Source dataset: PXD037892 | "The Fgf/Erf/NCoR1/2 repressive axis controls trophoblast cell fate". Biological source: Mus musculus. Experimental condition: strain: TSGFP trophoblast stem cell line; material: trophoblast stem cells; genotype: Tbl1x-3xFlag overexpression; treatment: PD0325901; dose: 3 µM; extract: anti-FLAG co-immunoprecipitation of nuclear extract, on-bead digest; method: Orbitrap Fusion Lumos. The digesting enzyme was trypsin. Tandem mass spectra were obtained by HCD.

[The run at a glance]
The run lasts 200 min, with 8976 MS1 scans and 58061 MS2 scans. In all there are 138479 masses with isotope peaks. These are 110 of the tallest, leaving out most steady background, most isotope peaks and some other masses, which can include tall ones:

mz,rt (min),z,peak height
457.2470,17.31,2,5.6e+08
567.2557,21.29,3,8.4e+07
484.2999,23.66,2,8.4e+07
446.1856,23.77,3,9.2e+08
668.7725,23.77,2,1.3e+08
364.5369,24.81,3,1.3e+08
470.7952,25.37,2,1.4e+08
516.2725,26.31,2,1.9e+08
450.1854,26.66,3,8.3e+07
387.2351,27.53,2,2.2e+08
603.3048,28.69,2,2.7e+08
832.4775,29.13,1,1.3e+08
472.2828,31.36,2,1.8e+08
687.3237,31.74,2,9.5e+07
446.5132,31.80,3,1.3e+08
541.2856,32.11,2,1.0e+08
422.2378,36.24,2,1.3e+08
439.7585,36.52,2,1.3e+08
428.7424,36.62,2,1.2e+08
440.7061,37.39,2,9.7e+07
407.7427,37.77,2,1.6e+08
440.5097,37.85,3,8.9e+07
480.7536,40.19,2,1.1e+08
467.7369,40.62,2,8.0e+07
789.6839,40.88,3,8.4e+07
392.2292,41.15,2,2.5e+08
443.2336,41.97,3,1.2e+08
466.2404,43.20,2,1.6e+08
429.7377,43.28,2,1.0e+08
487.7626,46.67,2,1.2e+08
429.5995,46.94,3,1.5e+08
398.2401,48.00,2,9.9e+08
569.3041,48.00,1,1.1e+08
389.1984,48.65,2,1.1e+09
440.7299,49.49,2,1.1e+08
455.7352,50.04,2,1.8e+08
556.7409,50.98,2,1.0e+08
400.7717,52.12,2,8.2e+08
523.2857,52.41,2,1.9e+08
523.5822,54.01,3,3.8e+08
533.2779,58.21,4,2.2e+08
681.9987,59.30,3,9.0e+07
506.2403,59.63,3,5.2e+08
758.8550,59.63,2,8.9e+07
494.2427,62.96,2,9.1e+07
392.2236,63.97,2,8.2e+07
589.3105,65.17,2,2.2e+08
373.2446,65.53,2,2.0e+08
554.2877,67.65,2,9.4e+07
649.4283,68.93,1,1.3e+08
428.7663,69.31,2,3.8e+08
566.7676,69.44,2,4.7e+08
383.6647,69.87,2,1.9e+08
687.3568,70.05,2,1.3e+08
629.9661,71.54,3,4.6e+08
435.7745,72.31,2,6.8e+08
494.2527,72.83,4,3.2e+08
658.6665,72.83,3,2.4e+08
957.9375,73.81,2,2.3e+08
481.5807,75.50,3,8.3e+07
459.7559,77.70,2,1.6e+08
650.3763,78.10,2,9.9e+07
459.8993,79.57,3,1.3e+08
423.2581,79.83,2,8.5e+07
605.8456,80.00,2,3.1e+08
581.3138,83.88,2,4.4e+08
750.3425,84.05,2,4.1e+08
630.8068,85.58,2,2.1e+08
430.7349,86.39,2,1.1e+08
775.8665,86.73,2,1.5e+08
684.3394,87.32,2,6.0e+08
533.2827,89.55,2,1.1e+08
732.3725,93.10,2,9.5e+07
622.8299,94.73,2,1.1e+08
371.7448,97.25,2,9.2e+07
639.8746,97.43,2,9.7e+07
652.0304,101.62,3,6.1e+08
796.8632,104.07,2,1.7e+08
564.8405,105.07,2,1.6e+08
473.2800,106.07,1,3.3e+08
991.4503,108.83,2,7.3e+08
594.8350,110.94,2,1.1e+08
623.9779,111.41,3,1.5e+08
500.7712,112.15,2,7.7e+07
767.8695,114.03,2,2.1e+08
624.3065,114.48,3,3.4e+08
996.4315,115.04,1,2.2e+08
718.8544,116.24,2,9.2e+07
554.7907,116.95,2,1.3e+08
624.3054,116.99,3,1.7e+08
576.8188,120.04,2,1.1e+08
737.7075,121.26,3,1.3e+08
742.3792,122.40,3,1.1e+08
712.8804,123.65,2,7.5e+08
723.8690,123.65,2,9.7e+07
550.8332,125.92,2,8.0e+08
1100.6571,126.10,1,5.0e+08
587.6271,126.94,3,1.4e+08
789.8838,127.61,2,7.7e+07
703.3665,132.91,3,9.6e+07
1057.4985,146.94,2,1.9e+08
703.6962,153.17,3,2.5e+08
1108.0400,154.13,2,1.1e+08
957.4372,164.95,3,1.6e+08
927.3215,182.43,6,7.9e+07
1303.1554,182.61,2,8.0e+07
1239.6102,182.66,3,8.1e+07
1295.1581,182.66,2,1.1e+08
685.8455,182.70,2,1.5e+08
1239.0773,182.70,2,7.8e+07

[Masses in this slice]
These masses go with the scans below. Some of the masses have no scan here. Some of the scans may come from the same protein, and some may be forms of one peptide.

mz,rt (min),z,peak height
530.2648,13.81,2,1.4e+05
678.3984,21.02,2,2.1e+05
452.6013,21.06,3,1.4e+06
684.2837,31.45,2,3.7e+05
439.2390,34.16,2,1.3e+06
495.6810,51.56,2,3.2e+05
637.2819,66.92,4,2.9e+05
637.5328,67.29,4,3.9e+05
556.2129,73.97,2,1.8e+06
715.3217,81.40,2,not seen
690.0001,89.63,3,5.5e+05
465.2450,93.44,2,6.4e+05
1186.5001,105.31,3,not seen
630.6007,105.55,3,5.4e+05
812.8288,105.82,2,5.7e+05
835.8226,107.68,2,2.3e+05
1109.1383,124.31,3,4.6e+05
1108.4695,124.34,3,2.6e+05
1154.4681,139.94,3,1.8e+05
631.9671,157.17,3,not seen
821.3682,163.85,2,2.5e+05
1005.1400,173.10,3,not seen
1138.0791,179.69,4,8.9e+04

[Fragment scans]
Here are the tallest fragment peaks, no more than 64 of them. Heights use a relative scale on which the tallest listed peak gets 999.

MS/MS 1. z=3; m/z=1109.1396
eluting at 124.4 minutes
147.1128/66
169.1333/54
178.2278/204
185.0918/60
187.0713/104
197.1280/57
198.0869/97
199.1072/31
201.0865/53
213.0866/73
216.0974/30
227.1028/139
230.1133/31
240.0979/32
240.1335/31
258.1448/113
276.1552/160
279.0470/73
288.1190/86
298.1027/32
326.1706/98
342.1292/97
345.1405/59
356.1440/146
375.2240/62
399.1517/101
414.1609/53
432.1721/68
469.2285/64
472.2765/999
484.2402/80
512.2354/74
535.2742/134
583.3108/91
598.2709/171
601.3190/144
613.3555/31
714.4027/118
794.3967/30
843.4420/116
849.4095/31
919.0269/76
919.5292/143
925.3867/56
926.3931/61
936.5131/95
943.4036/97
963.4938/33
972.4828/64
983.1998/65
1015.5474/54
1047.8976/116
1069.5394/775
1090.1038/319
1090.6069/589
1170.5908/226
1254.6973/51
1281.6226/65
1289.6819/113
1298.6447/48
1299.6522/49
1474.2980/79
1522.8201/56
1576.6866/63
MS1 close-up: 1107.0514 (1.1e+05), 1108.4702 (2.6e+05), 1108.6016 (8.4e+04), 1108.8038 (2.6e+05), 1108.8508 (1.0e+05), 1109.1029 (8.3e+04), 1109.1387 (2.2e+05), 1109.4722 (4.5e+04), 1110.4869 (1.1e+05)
Suggested sequence: GSAESPDEGITTTEGEGEC[Methylthio]EQTPEELEPVEK picked at isotope +2
Match probability: 0.99
Could also be: -
Protein: Microtubule-associated protein 1B (Map1b, P14873)
What each peak is:
* 147.1128 = y1
* 169.1333 = internal PV-CO
* 185.0918 = internal SP
* 187.0713 = internal EG
* 197.1280 = internal PV
* 198.0869 = b3-H2O
* 199.1072 = internal TP
* 201.0865 = internal AE
* 213.0866 = internal PD
* 216.0974 = b3
* 227.1028 = internal PE
* 230.1133 = internal QT
* 258.1448 = y2-H2O
* 276.1552 = y2
* 279.0470 = internal EC[Methylthio]
* 288.1190 = internal SAE
* 326.1706 = internal EPV
* 342.1292 = internal PDE
* 345.1405 = b4
* 356.1440 = internal PEE
* 375.2240 = y3
* 399.1517 = internal PDEG
* 414.1609 = b5-H2O
* 432.1721 = b5
* 469.2285 = internal PEEL
* 472.2765 = y4
* 512.2354 = internal PDEGI
* 535.2742 = y9++
* 583.3108 = y5-H2O
* 598.2709 = internal PEELE
* 601.3190 = y5
* 714.4027 = y6
* 843.4420 = y7
* 925.3867 = b10-H2O
* 926.3931 = b10-H2O isotope
* 943.4036 = b10
* 972.4828 = y8
* 1069.5394 = y9
* 1170.5908 = y10
* 1281.6226 = y11-NH3
* 1298.6447 = y11
* 1299.6522 = y11 isotope
* 1576.6866 = y13

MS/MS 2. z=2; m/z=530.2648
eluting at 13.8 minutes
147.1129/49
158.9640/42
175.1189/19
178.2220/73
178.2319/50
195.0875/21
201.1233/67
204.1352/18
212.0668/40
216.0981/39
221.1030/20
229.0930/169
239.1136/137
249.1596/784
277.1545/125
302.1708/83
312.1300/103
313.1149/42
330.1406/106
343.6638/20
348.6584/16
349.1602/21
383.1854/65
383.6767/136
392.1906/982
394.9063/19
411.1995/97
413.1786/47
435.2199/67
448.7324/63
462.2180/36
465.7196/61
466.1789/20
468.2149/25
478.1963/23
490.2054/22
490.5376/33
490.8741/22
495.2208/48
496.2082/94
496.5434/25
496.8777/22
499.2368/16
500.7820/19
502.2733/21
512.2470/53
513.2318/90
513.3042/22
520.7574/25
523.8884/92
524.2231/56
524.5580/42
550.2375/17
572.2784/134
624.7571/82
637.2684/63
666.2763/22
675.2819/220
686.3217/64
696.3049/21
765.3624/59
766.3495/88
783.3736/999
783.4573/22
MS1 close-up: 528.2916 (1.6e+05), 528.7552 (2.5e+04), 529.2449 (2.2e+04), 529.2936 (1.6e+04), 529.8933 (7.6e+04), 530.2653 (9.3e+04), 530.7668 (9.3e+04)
Suggested sequence: YIPNHSNSK
Match probability: 0.99
Could also be: -
Protein: Microtubule-associated protein 1B (Map1b, P14873)
What each peak is:
* 147.1129 = y1
* 249.1596 = a2
* 277.1545 = b2
* 343.6638 = y6++
* 349.1602 = internal PNH
* 383.1854 = y7-H2O++
* 383.6767 = y7-NH3++
* 392.1906 = y7++
* 435.2199 = y4
* 448.7324 = y8++
* 550.2375 = internal PNHSN
* 572.2784 = y5
* 637.2684 = internal PNHSNS
* 686.3217 = y6
* 765.3624 = y7-H2O
* 766.3495 = y7-NH3
* 783.3736 = y7

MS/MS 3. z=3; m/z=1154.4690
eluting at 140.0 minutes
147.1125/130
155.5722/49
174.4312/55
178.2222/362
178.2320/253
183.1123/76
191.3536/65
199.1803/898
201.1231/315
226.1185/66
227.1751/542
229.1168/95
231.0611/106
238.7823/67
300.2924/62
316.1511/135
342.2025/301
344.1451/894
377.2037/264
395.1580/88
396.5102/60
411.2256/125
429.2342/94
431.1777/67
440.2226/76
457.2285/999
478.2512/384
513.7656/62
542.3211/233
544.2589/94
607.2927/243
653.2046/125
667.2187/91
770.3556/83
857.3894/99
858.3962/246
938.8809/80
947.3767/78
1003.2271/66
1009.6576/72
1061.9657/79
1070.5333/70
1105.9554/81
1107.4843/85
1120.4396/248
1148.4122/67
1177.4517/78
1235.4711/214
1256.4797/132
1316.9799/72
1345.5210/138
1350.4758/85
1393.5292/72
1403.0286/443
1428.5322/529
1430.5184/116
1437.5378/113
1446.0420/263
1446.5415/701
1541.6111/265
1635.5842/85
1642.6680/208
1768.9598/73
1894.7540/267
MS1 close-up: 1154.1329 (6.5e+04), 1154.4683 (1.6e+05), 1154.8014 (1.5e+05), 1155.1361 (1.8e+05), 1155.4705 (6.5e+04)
Suggested sequence: LLDDISN[Deamidated]GYDDTEDGGHTLGDC[Methylthio]SYSYETTEK picked at isotope +1
Match probability: 0.90
Could also be: -
Protein: Microtubule-associated protein 1B (Map1b, P14873)
What each peak is:
* 147.1125 = y1
* 183.1123 = internal IS-H2O
* 199.1803 = a2
* 201.1231 = internal IS
* 227.1751 = b2
* 229.1168 = internal LD
* 231.0611 = internal DD
* 316.1511 = internal DIS
* 342.2025 = b3
* 344.1451 = internal LDD
* 377.2037 = y3
* 429.2342 = a4
* 431.1777 = internal DDIS
* 457.2285 = b4
* 478.2512 = y4
* 607.2927 = y5
* 770.3556 = y6
* 857.3894 = y7
* 858.3962 = y7 isotope
* 947.3767 = y17++
* 1107.4843 = b10
* 1177.4517 = b22++
* 1256.4797 = y10
* 1393.5292 = y25-H2O++
* 1428.5322 = y12
* 1437.5378 = y26-NH3++
* 1446.0420 = y26++
* 1446.5415 = y26++ isotope
* 1541.6111 = y13
* 1642.6680 = y14

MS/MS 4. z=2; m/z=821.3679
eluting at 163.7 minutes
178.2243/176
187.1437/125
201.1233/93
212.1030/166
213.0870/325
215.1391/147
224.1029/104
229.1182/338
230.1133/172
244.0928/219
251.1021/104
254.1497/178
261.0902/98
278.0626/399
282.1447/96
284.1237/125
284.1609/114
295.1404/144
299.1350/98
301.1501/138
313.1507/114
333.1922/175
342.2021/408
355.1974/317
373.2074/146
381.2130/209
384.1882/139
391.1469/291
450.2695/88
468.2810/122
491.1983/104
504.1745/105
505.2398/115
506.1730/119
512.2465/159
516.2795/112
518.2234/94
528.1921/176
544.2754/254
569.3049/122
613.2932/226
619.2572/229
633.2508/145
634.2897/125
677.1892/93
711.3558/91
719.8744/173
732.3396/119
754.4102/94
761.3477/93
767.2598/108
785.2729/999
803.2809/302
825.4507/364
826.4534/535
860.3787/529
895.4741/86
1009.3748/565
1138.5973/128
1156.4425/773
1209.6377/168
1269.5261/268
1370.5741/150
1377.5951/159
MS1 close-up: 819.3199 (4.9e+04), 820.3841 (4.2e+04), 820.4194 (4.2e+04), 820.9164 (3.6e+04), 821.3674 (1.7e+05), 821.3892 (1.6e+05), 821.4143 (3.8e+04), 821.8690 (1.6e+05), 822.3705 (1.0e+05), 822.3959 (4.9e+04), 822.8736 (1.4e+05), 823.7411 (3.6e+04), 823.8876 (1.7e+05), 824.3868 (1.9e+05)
Suggested sequence: ASLTLFC[Methylthio]PEEGDWK
Match probability: 0.99
Could also be: -
Protein: Microtubule-associated protein 1B (Map1b, P14873)
What each peak is:
* 254.1497 = b3-H2O
* 333.1922 = y2
* 355.1974 = b4-H2O
* 373.2074 = b4
* 468.2810 = b5-H2O
* 505.2398 = y4
* 528.1921 = internal PEEGD
* 860.3787 = y7
* 1009.3748 = y8
* 1156.4425 = y9
* 1269.5261 = y10
* 1370.5741 = y11

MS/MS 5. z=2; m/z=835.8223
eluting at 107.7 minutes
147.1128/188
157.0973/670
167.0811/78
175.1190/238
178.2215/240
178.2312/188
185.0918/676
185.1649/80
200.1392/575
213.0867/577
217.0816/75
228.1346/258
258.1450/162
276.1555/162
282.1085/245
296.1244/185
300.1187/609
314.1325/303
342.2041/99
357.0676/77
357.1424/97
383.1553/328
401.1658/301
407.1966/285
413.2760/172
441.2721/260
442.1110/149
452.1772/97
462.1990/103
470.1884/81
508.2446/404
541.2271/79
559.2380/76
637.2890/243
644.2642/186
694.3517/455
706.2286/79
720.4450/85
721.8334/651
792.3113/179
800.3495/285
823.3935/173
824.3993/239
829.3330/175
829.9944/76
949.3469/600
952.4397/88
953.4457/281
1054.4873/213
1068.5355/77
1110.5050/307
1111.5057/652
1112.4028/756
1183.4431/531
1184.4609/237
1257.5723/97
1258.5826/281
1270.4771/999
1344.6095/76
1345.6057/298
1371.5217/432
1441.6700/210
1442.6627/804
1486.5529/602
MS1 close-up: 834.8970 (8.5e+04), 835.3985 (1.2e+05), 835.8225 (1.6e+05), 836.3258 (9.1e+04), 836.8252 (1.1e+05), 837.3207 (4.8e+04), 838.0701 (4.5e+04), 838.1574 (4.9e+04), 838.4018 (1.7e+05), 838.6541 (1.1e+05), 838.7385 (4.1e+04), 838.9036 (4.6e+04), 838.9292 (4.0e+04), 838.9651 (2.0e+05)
Suggested sequence: SPDTSAYC[Methylthio]YETMEK
Match probability: 0.99
Could also be: -
Protein: Microtubule-associated protein 1B (Map1b, P14873)
What each peak is:
* 147.1128 = y1
* 157.0973 = a2
* 167.0811 = b2-H2O
* 185.0918 = b2
* 213.0867 = internal PD
* 217.0816 = internal DT
* 258.1450 = y2-H2O
* 276.1555 = y2
* 282.1085 = b3-H2O
* 296.1244 = internal PDT-H2O
* 300.1187 = b3
* 314.1325 = internal PDT
* 383.1553 = b4-H2O
* 401.1658 = b4
* 407.1966 = y3
* 442.1110 = internal C[Methylthio]YE
* 470.1884 = b5-H2O
* 508.2446 = y4
* 541.2271 = b6-H2O
* 559.2380 = b6
* 637.2890 = y5
* 792.3113 = y13++
* 800.3495 = y6
* 949.3469 = y7
* 1112.4028 = y8
* 1183.4431 = y9
* 1270.4771 = y10
* 1371.5217 = y11
* 1486.5529 = y12
Looks chimeric with: NLPSFGTEEPAYSTR [z=2] - y1 175.1190, b2 228.1346, y6 694.3517, y7 823.3935, y8 952.4397, y10 1110.5050, y11 1257.5723, y12 1344.6095

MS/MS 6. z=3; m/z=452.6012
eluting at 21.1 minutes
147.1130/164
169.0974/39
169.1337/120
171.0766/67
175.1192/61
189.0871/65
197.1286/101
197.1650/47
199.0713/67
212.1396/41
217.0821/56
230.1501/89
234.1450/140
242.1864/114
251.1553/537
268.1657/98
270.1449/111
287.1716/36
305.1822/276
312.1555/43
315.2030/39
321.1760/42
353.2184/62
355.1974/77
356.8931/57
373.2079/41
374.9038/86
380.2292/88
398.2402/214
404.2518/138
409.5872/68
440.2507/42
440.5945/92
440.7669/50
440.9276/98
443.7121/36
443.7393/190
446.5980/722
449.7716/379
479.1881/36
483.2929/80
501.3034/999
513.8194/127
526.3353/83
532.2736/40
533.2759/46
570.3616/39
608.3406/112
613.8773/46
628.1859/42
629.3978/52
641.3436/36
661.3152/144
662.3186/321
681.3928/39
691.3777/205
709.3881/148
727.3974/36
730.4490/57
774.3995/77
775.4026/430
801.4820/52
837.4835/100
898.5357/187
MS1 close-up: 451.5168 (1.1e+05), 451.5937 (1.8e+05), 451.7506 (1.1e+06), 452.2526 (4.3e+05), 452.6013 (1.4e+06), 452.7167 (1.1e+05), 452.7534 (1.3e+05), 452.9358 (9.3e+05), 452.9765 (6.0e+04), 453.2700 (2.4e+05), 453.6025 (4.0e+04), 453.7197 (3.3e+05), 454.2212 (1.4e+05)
Suggested sequence: ESLKPATKPVASK
Match probability: 0.99
Could also be: -
Protein: Microtubule-associated protein 1B (Map1b, P14873)
What each peak is:
* 147.1130 = y1
* 169.0974 = internal PA
* 169.1337 = internal PV-CO
* 189.0871 = a2
* 197.1286 = internal PV
* 199.0713 = b2-H2O
* 212.1396 = internal TK-H2O
* 217.0821 = b2
* 230.1501 = internal TK
* 234.1450 = y2
* 242.1864 = internal LK
* 251.1553 = y5++
* 268.1657 = internal PVA
* 270.1449 = internal PAT
* 287.1716 = y3-H2O
* 305.1822 = y3
* 312.1555 = b3-H2O
* 315.2030 = y6++
* 355.1974 = b7-H2O++
* 398.2402 = internal KPAT
* 404.2518 = y4
* 409.5872 = y12+++
* 440.2507 = b4-H2O
* 440.7669 = y9-H2O++
* 446.5980 = p-H2O+++
* 449.7716 = y9++
* 483.2929 = y5-H2O
* 501.3034 = y5
* 513.8194 = y10++
* 570.3616 = y11++
* 608.3406 = b6-H2O
* 613.8773 = y12++
* 629.3978 = y6
* 709.3881 = b7-H2O
* 727.3974 = b7
* 730.4490 = y7
* 801.4820 = y8
* 837.4835 = b8-H2O
* 898.5357 = y9

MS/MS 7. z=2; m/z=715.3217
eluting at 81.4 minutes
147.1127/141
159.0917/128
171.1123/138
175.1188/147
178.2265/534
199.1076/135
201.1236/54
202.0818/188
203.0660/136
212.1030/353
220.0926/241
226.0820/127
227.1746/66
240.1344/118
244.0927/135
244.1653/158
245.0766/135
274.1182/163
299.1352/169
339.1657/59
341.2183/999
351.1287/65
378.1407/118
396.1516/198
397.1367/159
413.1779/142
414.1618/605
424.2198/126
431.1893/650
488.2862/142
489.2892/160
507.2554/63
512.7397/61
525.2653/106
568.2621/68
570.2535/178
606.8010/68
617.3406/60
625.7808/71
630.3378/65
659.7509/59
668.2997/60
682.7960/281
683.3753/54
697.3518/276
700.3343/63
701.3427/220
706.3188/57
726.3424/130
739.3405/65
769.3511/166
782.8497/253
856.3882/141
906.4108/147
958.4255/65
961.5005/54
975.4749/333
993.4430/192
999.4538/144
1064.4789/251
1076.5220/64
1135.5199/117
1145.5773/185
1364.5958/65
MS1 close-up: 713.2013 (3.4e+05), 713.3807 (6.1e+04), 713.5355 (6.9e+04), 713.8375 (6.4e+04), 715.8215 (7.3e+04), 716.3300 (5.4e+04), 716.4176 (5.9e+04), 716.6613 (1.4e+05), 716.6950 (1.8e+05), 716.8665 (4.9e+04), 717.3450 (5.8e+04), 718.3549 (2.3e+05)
Suggested sequence: unidentified

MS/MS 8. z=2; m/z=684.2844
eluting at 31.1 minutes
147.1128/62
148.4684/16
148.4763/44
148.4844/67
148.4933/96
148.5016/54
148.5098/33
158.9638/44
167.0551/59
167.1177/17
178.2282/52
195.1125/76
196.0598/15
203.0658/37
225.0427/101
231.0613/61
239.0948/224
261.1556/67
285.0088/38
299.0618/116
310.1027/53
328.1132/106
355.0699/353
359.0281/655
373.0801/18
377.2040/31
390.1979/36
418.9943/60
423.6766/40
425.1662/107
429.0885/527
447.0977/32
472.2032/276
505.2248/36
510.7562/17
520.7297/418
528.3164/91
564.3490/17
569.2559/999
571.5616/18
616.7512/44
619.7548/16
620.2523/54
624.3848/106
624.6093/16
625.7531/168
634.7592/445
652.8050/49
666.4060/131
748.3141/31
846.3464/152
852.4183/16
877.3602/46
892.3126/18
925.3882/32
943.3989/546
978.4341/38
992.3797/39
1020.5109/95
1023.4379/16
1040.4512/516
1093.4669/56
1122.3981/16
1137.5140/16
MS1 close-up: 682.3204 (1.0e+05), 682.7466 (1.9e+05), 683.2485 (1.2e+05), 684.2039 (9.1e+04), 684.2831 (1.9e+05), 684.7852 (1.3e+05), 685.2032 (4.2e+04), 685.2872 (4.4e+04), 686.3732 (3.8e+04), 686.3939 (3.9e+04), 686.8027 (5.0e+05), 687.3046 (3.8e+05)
Suggested sequence: DDPPPPEDDENK
Match probability: 0.99
Could also be: -
Protein: S-phase kinase-associated protein 1 (Skp1, Q9WTX5)
What each peak is:
* 147.1128 = y1
* 167.1177 = internal PP-CO
* 195.1125 = internal PP
* 203.0658 = a2
* 231.0613 = b2
* 261.1556 = y2
* 310.1027 = b3-H2O
* 328.1132 = b3
* 390.1979 = y3
* 423.6766 = y7++
* 425.1662 = b4
* 472.2032 = y8++
* 505.2248 = y4
* 520.7297 = y9++
* 569.2559 = y10++
* 620.2523 = y5
* 748.3141 = b7
* 846.3464 = y7
* 925.3882 = y8-H2O
* 943.3989 = y8
* 1040.4512 = y9
* 1137.5140 = y10

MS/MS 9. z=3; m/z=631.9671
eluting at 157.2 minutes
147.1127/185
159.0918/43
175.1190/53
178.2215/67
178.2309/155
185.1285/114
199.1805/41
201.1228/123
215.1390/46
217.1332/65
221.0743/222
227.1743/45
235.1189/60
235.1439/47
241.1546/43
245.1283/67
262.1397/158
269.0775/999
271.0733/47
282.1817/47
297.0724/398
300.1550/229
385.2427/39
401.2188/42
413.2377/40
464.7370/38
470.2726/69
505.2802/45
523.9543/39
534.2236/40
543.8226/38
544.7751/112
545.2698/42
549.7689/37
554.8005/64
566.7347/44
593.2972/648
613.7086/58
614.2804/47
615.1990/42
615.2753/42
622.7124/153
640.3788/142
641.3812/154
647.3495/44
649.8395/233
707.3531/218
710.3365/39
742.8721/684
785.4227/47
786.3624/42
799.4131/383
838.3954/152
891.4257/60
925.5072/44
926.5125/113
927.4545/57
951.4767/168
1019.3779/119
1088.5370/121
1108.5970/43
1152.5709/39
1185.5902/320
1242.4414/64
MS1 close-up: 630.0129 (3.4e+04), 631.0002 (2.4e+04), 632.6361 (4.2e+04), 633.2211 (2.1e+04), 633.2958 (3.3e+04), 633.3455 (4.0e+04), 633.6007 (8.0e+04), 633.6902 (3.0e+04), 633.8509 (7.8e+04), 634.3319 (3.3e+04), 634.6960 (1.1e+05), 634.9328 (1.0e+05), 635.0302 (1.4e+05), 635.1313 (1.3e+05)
Suggested sequence: C[Methylthio]FIADLPHLQDSFVDK
Match probability: 0.99
Could also be: -
Protein: Integrator complex subunit 4 (Ints4, Q8CIM8)
What each peak is:
* 147.1127 = y1
* 185.1285 = internal IA
* 235.1189 = internal PH
* 262.1397 = y2
* 269.0775 = a2
* 297.0724 = b2
* 300.1550 = internal IAD
* 413.2377 = internal IADL
* 544.7751 = y9++
* 593.2972 = y10++
* 649.8395 = y11++
* 707.3531 = y12++
* 710.3365 = y6
* 742.8721 = y13++
* 799.4131 = y14++
* 838.3954 = y7
* 951.4767 = y8
* 1088.5370 = y9
* 1185.5902 = y10

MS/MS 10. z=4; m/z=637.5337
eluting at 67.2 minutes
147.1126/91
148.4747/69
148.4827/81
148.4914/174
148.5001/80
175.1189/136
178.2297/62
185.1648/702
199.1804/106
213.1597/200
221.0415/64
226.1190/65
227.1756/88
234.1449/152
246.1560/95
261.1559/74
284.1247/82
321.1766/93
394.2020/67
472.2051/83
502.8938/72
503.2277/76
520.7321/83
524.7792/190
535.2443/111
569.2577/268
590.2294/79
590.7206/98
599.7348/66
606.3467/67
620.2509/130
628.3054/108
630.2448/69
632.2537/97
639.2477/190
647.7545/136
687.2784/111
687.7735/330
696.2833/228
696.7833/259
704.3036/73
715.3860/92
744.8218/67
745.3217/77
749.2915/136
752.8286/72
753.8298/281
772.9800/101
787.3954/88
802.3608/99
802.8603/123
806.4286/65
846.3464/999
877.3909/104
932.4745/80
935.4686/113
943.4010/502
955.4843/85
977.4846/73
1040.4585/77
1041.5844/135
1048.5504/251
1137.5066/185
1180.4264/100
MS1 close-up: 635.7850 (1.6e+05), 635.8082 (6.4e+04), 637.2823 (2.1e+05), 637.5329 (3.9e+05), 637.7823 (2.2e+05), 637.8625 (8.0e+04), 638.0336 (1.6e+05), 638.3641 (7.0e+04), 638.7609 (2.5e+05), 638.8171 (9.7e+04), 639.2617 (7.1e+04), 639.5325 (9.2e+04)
Suggested sequence: VIQWC[Methylthio]THHKDDPPPPEDDENK picked at isotope +1
Match probability: 0.90
Could also be: -
Protein: S-phase kinase-associated protein 1 (Skp1, Q9WTX5)
What each peak is:
* 147.1126 = y1
* 185.1648 = a2
* 213.1597 = b2
* 261.1559 = y2
* 472.2051 = y8++
* 502.8938 = b12+++
* 503.2277 = b12+++ isotope
* 520.7321 = y9++
* 535.2443 = b13+++
* 569.2577 = y10++
* 620.2509 = y5
* 744.8218 = b12-H2O++
* 745.3217 = b12-NH3++
* 749.2915 = y6
* 753.8298 = b12++
* 802.3608 = b13++
* 802.8603 = b13++ isotope
* 846.3464 = y7
* 943.4010 = y8
* 1040.4585 = y9
* 1137.5066 = y10

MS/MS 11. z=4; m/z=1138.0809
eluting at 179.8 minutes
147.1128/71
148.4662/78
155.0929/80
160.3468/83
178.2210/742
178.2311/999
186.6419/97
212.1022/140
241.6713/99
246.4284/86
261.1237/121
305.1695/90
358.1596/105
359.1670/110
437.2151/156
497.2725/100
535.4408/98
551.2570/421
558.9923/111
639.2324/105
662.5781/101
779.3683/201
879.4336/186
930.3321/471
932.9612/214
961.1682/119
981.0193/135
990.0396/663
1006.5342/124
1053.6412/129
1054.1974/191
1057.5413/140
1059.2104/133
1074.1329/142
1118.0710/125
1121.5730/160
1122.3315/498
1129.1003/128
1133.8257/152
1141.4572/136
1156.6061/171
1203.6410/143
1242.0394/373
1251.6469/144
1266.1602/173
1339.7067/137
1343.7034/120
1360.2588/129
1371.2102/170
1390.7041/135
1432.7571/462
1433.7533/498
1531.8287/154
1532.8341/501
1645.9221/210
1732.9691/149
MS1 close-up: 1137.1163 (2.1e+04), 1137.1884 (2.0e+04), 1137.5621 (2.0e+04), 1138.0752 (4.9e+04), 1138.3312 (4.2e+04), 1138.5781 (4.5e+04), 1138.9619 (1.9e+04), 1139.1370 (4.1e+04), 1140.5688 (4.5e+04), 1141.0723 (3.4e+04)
Suggested sequence: no confident match

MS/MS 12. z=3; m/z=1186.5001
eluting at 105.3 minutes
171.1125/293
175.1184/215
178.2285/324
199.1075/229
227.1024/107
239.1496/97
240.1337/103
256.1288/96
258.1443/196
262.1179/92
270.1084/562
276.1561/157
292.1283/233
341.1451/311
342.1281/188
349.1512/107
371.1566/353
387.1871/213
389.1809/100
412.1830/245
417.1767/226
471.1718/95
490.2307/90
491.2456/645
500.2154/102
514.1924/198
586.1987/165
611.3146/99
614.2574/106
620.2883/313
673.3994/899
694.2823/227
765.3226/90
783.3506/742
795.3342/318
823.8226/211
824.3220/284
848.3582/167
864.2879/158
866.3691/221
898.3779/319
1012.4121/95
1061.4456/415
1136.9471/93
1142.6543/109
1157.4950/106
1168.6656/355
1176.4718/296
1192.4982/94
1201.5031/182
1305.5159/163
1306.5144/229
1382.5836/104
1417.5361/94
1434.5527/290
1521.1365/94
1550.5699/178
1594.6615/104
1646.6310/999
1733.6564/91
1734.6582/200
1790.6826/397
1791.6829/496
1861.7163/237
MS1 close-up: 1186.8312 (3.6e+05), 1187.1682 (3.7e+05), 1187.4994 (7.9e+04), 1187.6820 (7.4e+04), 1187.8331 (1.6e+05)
Suggested sequence: TPGDFNYAYQKPENAAGSPDEEDYDYESQEK
Match probability: 0.99
Could also be: -
Protein: Microtubule-associated protein 1B (Map1b, P14873)
What each peak is:
* 171.1125 = a2
* 199.1075 = b2
* 227.1024 = internal PE
* 256.1288 = b3
* 258.1443 = y2-H2O
* 262.1179 = internal FN
* 270.1084 = internal PGD
* 276.1561 = y2
* 292.1283 = internal YQ
* 341.1451 = internal PEN
* 342.1281 = internal PDE
* 349.1512 = internal NYA
* 371.1566 = b4
* 387.1871 = y3-NH3
* 412.1830 = internal PENA
* 417.1767 = internal PGDF
* 471.1718 = internal PDEE
* 491.2456 = y4
* 500.2154 = b5-H2O
* 586.1987 = internal PDEED
* 614.2574 = b6-H2O
* 620.2883 = y5
* 694.2823 = internal PGDFNY
* 783.3506 = y6
* 795.3342 = b7
* 823.8226 = y13++
* 824.3220 = y13++ isotope
* 848.3582 = b8-H2O
* 866.3691 = b8
* 898.3779 = y7
* 1012.4121 = b9-NH3
* 1061.4456 = y8
* 1136.9471 = y20++
* 1157.4950 = b10
* 1176.4718 = y9
* 1192.4982 = y21-NH3++
* 1305.5159 = y10
* 1306.5144 = y10 isotope
* 1417.5361 = y11-NH3
* 1434.5527 = y11
* 1646.6310 = y13
* 1733.6564 = y14
* 1790.6826 = y15
* 1791.6829 = y15 isotope
* 1861.7163 = y16

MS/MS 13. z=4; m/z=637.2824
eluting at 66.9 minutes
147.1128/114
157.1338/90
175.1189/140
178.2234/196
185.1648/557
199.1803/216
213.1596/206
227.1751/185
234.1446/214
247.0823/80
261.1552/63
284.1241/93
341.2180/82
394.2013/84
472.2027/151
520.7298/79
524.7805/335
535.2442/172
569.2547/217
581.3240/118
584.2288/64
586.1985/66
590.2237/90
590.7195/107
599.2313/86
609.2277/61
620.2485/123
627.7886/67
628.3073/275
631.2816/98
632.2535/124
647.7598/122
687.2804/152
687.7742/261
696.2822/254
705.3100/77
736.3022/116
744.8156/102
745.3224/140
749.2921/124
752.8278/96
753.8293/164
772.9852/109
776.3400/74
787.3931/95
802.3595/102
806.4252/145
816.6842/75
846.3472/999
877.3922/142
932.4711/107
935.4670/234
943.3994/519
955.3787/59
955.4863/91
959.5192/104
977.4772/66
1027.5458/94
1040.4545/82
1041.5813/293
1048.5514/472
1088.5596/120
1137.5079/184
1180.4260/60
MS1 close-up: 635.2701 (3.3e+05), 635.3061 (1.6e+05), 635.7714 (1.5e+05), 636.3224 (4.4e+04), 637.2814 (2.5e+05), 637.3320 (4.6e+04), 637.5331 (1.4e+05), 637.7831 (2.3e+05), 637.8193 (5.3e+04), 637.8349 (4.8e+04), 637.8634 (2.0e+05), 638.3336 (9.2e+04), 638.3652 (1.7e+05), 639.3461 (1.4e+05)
Relative to scan 8, the neutral mass is about 1178.55 Da heavier. Recurring here: scan 8's y5, y7, y8, y8++, y9, y9++, y10 and y10++.
Suggested sequence: VIQWC[Methylthio]THHKDDPPPPEDDENK
Match probability: 0.99
Could also be: -
Protein: S-phase kinase-associated protein 1 (Skp1, Q9WTX5)
What each peak is:
* 147.1128 = y1
* 185.1648 = a2
* 213.1596 = b2
* 261.1552 = y2
* 341.2180 = b3
* 472.2027 = y8++
* 520.7298 = y9++
* 535.2442 = b13+++
* 569.2547 = y10++
* 586.1985 = internal PEDDE
* 620.2485 = y5
* 705.3100 = b11++
* 745.3224 = b12-NH3++
* 749.2921 = y6
* 753.8293 = b12++
* 802.3595 = b13++
* 846.3472 = y7
* 943.3994 = y8
* 1040.4545 = y9
* 1137.5079 = y10
Looks chimeric with: LILETVKEDSK [z=2] - b2 227.1751, y2 234.1446, y7 806.4252, y8 935.4670, b9 1041.5813, y9 1048.5514

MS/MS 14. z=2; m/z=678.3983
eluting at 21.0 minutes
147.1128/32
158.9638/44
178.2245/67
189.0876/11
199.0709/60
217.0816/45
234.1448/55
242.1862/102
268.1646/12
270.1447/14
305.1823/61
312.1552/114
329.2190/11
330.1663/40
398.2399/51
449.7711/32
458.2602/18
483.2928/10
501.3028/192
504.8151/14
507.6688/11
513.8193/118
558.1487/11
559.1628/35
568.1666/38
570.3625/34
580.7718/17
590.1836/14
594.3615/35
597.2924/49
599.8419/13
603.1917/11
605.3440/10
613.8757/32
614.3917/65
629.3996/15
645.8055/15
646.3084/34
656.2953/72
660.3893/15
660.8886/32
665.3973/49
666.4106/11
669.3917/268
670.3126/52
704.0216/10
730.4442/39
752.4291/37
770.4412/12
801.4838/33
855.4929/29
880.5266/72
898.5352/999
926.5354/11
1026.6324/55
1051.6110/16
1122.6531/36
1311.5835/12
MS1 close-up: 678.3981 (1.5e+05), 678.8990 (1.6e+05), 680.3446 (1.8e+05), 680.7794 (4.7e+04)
The same neutral mass as scan 6, in a different charge state and at about the same time. Recurring here: that scan's y6, y7, y8, y9, y9++, y10++, y11++ and y12++.
Suggested sequence: ESLKPATKPVASK
Match probability: 0.99
Could also be: -
Protein: Microtubule-associated protein 1B (Map1b, P14873)
What each peak is:
* 147.1128 = y1
* 189.0876 = a2
* 199.0709 = b2-H2O
* 217.0816 = b2
* 234.1448 = y2
* 242.1862 = internal LK
* 268.1646 = internal PVA
* 270.1447 = internal PAT
* 305.1823 = y3
* 312.1552 = b3-H2O
* 329.2190 = internal SLK
* 330.1663 = b3
* 398.2399 = internal KPAT
* 449.7711 = y9++
* 458.2602 = b4
* 483.2928 = y5-H2O
* 501.3028 = y5
* 504.8151 = y10-H2O++
* 513.8193 = y10++
* 570.3625 = y11++
* 594.3615 = internal PATKPV
* 605.3440 = b12++
* 613.8757 = y12++
* 629.3996 = y6
* 669.3917 = p-H2O++
* 730.4442 = y7
* 801.4838 = y8
* 855.4929 = b8
* 880.5266 = y9-H2O
* 898.5352 = y9
* 1026.6324 = y10
* 1051.6110 = b10
* 1122.6531 = b11

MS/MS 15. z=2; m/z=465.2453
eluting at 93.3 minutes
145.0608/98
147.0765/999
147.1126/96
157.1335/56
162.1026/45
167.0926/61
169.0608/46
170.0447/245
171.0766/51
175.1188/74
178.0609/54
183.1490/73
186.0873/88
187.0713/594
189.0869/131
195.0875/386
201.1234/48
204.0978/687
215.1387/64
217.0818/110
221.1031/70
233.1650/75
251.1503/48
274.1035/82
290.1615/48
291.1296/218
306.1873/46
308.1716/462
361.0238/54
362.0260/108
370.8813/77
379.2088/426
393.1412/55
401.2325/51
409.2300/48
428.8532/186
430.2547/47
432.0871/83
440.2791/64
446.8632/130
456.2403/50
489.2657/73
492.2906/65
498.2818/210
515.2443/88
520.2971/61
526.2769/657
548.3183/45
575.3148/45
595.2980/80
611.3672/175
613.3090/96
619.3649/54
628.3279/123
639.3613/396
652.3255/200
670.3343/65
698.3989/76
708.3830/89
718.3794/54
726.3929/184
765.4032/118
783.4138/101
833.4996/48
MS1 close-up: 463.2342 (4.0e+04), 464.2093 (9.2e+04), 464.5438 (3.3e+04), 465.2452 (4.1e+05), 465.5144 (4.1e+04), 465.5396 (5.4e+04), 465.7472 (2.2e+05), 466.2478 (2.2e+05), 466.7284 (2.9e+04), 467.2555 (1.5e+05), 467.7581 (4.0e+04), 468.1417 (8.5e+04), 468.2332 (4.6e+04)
Suggested sequence: GHLAFLSGQ
Match probability: 0.99
Could also be: -
Protein: Cleavage and polyadenylation specificity factor subunit 4 (Cpsf4, E0CXT7)
What each peak is:
* 145.0608 = internal SG
* 147.0765 = y1
* 167.0926 = a2
* 186.0873 = y2-H2O
* 187.0713 = y2-NH3
* 195.0875 = b2
* 201.1234 = internal LS
* 204.0978 = y2
* 251.1503 = internal HL
* 274.1035 = y3-NH3
* 290.1615 = b3-H2O
* 291.1296 = y3
* 308.1716 = b3
* 379.2088 = b4
* 456.2403 = p-H2O++
* 498.2818 = a5
* 526.2769 = b5
* 611.3672 = a6
* 639.3613 = b6
* 698.3989 = a7
* 708.3830 = b7-H2O
* 718.3794 = y7-NH3
* 726.3929 = b7
* 765.4032 = b8-H2O
* 783.4138 = b8

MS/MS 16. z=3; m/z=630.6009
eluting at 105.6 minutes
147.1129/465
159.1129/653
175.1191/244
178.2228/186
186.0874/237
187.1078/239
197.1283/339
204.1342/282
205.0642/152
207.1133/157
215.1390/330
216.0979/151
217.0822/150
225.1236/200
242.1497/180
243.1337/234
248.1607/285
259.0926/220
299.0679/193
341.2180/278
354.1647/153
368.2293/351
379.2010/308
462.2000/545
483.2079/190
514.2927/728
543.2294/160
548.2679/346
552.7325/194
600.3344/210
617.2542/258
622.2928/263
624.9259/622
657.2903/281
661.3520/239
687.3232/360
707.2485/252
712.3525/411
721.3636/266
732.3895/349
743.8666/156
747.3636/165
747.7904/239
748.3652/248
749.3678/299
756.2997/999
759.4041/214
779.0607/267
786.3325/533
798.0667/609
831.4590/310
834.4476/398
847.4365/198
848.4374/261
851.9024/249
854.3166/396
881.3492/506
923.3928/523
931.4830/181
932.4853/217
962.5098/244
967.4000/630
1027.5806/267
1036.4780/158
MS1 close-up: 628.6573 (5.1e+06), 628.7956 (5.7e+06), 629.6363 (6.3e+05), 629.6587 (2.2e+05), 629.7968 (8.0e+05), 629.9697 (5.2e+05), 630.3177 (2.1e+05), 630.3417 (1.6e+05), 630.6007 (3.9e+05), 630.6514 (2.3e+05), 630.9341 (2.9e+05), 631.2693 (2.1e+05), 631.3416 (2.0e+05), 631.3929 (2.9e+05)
Suggested sequence: KGDQC[Methylthio]EFLHEYDMTK
Match probability: 0.99
Could also be: -
Protein: Cleavage and polyadenylation specificity factor subunit 4 (Cpsf4, E0CXT7)
What each peak is:
* 147.1129 = y1
* 248.1607 = y2
* 379.2010 = y3
* 462.2000 = y7++
* 552.7325 = b9++
* 617.2542 = b10++
* 624.9259 = p-NH3+++
* 657.2903 = y5
* 707.2485 = b6
* 747.7904 = b12-NH3++
* 756.2997 = b12++
* 786.3325 = y6
* 854.3166 = b7
* 881.3492 = y14++
* 923.3928 = y7
* 967.4000 = b8
* 1036.4780 = y8

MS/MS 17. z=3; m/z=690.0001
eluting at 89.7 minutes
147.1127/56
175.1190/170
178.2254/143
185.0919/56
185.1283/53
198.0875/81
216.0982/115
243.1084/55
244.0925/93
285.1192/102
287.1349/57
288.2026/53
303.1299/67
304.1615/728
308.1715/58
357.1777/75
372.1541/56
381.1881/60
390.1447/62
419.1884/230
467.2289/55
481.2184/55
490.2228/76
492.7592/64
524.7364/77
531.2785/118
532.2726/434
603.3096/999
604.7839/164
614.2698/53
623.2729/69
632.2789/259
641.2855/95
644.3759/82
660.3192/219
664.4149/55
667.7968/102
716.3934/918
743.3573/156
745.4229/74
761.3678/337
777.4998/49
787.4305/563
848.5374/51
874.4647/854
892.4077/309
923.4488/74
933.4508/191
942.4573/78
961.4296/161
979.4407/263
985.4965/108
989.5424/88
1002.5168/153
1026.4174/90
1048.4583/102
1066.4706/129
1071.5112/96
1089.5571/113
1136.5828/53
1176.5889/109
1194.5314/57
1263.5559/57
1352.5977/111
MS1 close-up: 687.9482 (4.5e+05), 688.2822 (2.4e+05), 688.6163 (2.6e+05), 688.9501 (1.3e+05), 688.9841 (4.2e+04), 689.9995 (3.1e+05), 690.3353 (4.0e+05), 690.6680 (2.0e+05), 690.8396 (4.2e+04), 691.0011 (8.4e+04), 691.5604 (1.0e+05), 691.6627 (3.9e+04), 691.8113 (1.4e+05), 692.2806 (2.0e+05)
Suggested sequence: KTSDVETMSSQSALALDER
Match probability: 0.99
Could also be: -
Protein: Microtubule-associated protein 1B (Map1b, P14873)
What each peak is:
* 175.1190 = y1
* 185.1283 = internal AL
* 198.0875 = internal SQ-H2O
* 216.0982 = internal SQ
* 285.1192 = internal SSQ-H2O
* 287.1349 = y2-NH3
* 303.1299 = internal SSQ
* 304.1615 = y2
* 381.1881 = b7++
* 419.1884 = y3
* 481.2184 = b9-H2O++
* 490.2228 = b9++
* 492.7592 = y9-H2O++
* 524.7364 = b10-H2O++
* 531.2785 = b5
* 532.2726 = y4
* 603.3096 = y5
* 632.2789 = b12-H2O++
* 641.2855 = b12++
* 660.3192 = b6
* 667.7968 = b13-H2O++
* 716.3934 = y6
* 743.3573 = b7-H2O
* 761.3678 = b7
* 787.4305 = y7
* 874.4647 = y8
* 892.4077 = b8
* 961.4296 = b9-H2O
* 979.4407 = b9
* 985.4965 = y9-NH3
* 1002.5168 = y9
* 1048.4583 = b10-H2O
* 1066.4706 = b10
* 1089.5571 = y10
* 1176.5889 = y11
* 1194.5314 = b11
* 1263.5559 = b12-H2O
* 1352.5977 = b13

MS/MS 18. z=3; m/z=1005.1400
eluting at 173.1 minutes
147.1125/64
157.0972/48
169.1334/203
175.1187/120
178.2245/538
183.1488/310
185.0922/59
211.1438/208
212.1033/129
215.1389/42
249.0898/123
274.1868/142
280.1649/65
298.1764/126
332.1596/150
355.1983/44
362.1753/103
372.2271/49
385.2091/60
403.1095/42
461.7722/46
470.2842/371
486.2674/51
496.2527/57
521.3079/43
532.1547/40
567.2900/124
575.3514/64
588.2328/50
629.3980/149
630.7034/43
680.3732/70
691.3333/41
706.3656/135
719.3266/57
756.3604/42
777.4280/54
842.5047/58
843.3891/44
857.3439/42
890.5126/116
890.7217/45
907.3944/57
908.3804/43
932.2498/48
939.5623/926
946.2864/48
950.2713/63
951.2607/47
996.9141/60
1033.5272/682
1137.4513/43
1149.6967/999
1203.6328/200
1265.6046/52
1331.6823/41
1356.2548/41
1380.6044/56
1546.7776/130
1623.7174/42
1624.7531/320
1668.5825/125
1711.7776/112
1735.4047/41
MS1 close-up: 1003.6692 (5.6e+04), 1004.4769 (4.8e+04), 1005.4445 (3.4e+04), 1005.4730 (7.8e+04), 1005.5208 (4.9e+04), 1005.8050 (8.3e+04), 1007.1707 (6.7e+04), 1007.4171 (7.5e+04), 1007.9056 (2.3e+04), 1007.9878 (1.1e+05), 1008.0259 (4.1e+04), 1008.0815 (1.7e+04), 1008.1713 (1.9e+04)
Suggested sequence: TM[Oxidation]LEDLGMDDEGDDDPVPLPNVNAAILK
Match probability: 0.90
Could also be: -
Protein: S-phase kinase-associated protein 1 (Skp1, Q9WTX5)
What each peak is:
* 147.1125 = y1
* 185.0922 = b2-CH4SO
* 249.0898 = b2
* 298.1764 = b3-CH4SO
* 362.1753 = b3
* 403.1095 = internal GDDD
* 461.7722 = y9-NH3++
* 470.2842 = y9++
* 496.2527 = internal PNVNA
* 521.3079 = internal PLPNV
* 567.2900 = internal PNVNAA
* 575.3514 = y11++
* 588.2328 = b5-H2O
* 629.3980 = y6
* 691.3333 = a6
* 719.3266 = b6
* 842.5047 = y8
* 843.3891 = b8-CH4SO
* 907.3944 = b8
* 939.5623 = y9
* 1137.4513 = b10
* 1149.6967 = y11
* 1668.5825 = b15

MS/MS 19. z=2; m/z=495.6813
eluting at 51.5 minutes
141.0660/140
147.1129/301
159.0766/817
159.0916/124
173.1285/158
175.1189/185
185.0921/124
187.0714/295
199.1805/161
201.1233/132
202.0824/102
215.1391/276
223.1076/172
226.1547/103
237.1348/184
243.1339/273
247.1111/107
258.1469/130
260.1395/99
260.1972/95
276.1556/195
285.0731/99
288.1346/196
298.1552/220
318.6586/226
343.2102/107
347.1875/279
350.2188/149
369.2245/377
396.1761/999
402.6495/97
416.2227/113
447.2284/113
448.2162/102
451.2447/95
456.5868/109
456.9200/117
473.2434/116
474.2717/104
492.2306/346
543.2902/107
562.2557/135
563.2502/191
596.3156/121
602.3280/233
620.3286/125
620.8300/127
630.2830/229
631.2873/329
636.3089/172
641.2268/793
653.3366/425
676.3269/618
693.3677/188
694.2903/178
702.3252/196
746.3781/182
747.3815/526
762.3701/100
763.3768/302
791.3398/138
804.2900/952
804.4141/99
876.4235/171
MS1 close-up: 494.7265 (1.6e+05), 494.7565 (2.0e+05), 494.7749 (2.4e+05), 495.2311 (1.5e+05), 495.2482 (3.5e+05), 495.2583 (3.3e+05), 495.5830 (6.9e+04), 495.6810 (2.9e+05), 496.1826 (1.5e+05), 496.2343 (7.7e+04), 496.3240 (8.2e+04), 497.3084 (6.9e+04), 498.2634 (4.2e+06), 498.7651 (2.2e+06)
Suggested sequence: DAYC[Methylthio]SEEK
Match probability: 0.99
Could also be: -
Protein: Microtubule-associated protein 1B (Map1b, P14873)
What each peak is:
* 147.1129 = y1
* 159.0766 = a2
* 187.0714 = b2
* 258.1469 = y2-H2O
* 276.1556 = y2
* 402.6495 = y6++
* 492.2306 = y4
* 641.2268 = y5
* 804.2900 = y6

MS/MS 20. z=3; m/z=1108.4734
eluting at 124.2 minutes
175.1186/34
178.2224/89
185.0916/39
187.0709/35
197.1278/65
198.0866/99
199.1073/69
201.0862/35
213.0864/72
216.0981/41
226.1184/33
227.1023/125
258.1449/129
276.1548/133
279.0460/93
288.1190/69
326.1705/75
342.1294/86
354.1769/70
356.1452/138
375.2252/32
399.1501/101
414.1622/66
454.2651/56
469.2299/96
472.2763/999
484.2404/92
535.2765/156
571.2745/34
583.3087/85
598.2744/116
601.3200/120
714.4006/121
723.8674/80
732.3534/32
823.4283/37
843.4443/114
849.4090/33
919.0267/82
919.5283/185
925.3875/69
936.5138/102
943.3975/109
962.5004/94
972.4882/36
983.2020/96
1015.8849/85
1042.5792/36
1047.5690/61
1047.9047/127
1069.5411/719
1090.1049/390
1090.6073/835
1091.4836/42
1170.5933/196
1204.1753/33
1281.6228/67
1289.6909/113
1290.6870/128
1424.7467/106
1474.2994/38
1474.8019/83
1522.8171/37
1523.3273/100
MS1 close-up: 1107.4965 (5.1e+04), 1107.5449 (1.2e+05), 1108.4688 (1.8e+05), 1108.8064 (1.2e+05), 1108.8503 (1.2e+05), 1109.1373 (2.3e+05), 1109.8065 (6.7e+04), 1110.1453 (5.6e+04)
Suggested sequence: GSAESPDEGITTTEGEGEC[Methylthio]EQTPEELEPVEK
Match probability: 0.90
Could also be: -
Protein: Microtubule-associated protein 1B (Map1b, P14873)
What each peak is:
* 185.0916 = internal SP
* 187.0709 = internal EG
* 197.1278 = internal PV
* 198.0866 = b3-H2O
* 199.1073 = internal TP
* 201.0862 = internal AE
* 213.0864 = internal PD
* 216.0981 = b3
* 227.1023 = internal PE
* 258.1449 = y2-H2O
* 276.1548 = y2
* 279.0460 = internal EC[Methylthio]
* 288.1190 = internal SAE
* 326.1705 = internal EPV
* 342.1294 = internal PDE
* 356.1452 = internal PEE
* 375.2252 = y3
* 399.1501 = internal PDEG
* 414.1622 = b5-H2O
* 454.2651 = y4-H2O
* 469.2299 = internal PEEL
* 472.2763 = y4
* 535.2765 = y9++
* 583.3087 = y5-H2O
* 598.2744 = internal PEELE
* 601.3200 = y5
* 714.4006 = y6
* 843.4443 = y7
* 925.3875 = b10-H2O
* 943.3975 = b10
* 972.4882 = y8
* 1069.5411 = y9
* 1170.5933 = y10
* 1281.6228 = y11-NH3

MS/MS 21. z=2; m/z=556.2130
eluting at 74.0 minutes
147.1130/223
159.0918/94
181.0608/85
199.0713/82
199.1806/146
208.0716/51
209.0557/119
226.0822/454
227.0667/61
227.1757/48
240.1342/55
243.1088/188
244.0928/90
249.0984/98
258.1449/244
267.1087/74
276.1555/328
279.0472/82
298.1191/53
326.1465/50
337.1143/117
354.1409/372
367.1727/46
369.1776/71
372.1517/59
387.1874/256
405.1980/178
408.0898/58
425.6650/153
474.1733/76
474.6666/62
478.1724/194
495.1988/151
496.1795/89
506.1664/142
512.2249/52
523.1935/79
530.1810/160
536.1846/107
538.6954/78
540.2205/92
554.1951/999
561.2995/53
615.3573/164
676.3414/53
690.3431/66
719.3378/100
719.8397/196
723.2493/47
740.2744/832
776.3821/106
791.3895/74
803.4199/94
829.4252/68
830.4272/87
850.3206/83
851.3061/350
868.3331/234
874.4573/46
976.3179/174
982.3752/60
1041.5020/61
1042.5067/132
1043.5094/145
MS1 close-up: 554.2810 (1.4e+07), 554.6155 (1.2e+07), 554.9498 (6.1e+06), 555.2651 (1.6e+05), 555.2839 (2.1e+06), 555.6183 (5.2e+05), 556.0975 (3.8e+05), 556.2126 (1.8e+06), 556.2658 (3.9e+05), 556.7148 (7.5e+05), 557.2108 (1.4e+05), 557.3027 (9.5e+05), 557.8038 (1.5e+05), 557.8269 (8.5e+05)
Suggested sequence: ENQWC[Methylthio]EEK
Match probability: 0.99
Could also be: -
Protein: S-phase kinase-associated protein 1 (Skp1, Q9WTX5)
What each peak is:
* 147.1130 = y1
* 159.0918 = immonium W
* 226.0822 = b2-H2O
* 227.0667 = b2-NH3
* 243.1088 = internal NQ
* 244.0928 = b2
* 258.1449 = y2-H2O
* 276.1555 = y2
* 279.0472 = internal C[Methylthio]E
* 354.1409 = b3-H2O
* 372.1517 = b3
* 387.1874 = y3-H2O
* 405.1980 = y3
* 408.0898 = internal C[Methylthio]EE
* 425.6650 = y6-H2O++
* 536.1846 = y4-H2O
* 540.2205 = b4-H2O
* 554.1951 = y4
* 723.2493 = y5-NH3
* 740.2744 = y5
* 850.3206 = y6-H2O
* 851.3061 = y6-NH3
* 868.3331 = y6
* 982.3752 = y7

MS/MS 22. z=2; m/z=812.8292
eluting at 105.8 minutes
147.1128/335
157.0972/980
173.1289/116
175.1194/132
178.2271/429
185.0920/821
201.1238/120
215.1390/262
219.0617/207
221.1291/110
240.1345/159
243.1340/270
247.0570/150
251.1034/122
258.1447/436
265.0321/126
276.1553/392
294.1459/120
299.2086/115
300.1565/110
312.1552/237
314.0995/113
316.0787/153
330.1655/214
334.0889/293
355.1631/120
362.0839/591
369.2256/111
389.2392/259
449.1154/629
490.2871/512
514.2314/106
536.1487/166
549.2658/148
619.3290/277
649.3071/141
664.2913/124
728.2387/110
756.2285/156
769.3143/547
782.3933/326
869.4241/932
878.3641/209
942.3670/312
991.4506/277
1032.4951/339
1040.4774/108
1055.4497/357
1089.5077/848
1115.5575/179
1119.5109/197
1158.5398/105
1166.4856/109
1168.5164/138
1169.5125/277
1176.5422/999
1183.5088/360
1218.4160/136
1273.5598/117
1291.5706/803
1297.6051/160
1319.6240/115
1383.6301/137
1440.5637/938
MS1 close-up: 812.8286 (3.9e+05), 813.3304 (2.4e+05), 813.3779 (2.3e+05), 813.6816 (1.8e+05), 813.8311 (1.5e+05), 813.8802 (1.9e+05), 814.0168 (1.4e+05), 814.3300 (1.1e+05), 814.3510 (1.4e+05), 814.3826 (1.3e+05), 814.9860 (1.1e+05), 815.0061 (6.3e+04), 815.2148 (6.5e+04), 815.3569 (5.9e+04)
Suggested sequence: SPC[Methylthio]DSGYSYETIEK
Match probability: 0.99
Could also be: -
Protein: Microtubule-associated protein 1B (Map1b, P14873)
What each peak is:
* 147.1128 = y1
* 157.0972 = a2
* 185.0920 = b2
* 215.1390 = internal TI
* 219.0617 = internal PC[Methylthio]-CO
* 243.1340 = internal IE
* 247.0570 = internal PC[Methylthio]
* 251.1034 = internal YS
* 258.1447 = y2-H2O
* 265.0321 = internal C[Methylthio]D
* 276.1553 = y2
* 316.0787 = b3-H2O
* 334.0889 = b3
* 362.0839 = internal PC[Methylthio]D
* 389.2392 = y3
* 449.1154 = b4
* 490.2871 = y4
* 536.1487 = b5
* 619.3290 = y5
* 728.2387 = a7
* 756.2285 = b7
* 769.3143 = y13++
* 782.3933 = y6
* 869.4241 = y7
* 1032.4951 = y8
* 1089.5077 = y9
* 1158.5398 = y10-H2O
* 1176.5422 = y10
* 1218.4160 = b11-H2O
* 1273.5598 = y11-H2O
* 1291.5706 = y11
* 1440.5637 = y12

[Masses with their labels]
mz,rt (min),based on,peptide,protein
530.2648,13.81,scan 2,YIPNHSNSK,Map1b
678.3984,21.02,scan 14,ESLKPATKPVASK,Map1b
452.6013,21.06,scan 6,ESLKPATKPVASK,Map1b
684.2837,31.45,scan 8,DDPPPPEDDENK,Skp1
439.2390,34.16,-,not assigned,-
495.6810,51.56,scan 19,DAYC[Methylthio]SEEK,Map1b
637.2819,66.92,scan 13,VIQWC[Methylthio]THHKDDPPPPEDDENK,Skp1
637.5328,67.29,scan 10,VIQWC[Methylthio]THHKDDPPPPEDDENK picked at isotope +1,Skp1
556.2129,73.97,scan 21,ENQWC[Methylthio]EEK,Skp1
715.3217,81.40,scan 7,not assigned,-
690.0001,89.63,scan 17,KTSDVETMSSQSALALDER,Map1b
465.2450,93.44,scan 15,GHLAFLSGQ,Cpsf4
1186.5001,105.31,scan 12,TPGDFNYAYQKPENAAGSPDEEDYDYESQEK,Map1b
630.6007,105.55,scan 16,KGDQC[Methylthio]EFLHEYDMTK,Cpsf4
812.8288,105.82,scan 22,SPC[Methylthio]DSGYSYETIEK,Map1b
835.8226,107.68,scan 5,SPDTSAYC[Methylthio]YETMEK,Map1b
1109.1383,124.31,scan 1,GSAESPDEGITTTEGEGEC[Methylthio]EQTPEELEPVEK picked at isotope +2,Map1b
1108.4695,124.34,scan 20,GSAESPDEGITTTEGEGEC[Methylthio]EQTPEELEPVEK,Map1b
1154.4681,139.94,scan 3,LLDDISN[Deamidated]GYDDTEDGGHTLGDC[Methylthio]SYSYETTEK picked at isotope +1,Map1b
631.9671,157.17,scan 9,C[Methylthio]FIADLPHLQDSFVDK,Ints4
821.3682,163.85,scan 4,ASLTLFC[Methylthio]PEEGDWK,Map1b
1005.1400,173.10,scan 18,TM[Oxidation]LEDLGMDDEGDDDPVPLPNVNAAILK,Skp1
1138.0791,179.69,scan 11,not assigned,-

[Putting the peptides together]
- Scans 1, 2, 3, 4, 5, 6, 12, 14, 17, 19, 20 and 22: 10 peptides of Microtubule-associated protein 1B (Map1b, P14873). These scans cover residues 184-197, 543-555, 884-914, 1221-1228, 1472-1490, 1860-1890, 1911-1924, 1979-2009, 2030-2043 and 2358-2366 of its 2464 residues.
- Scans 8, 10, 13, 18 and 21: 4 peptides of S-phase kinase-associated protein 1 (Skp1, Q9WTX5). These scans cover residues 29-56, 58-78 and 156-163 of its 163 residues.
- Scans 15 and 16: 2 peptides of Cleavage and polyadenylation specificity factor subunit 4 (Cpsf4, E0CXT7). These scans cover residues 78-92 and 261-269 of its 269 residues.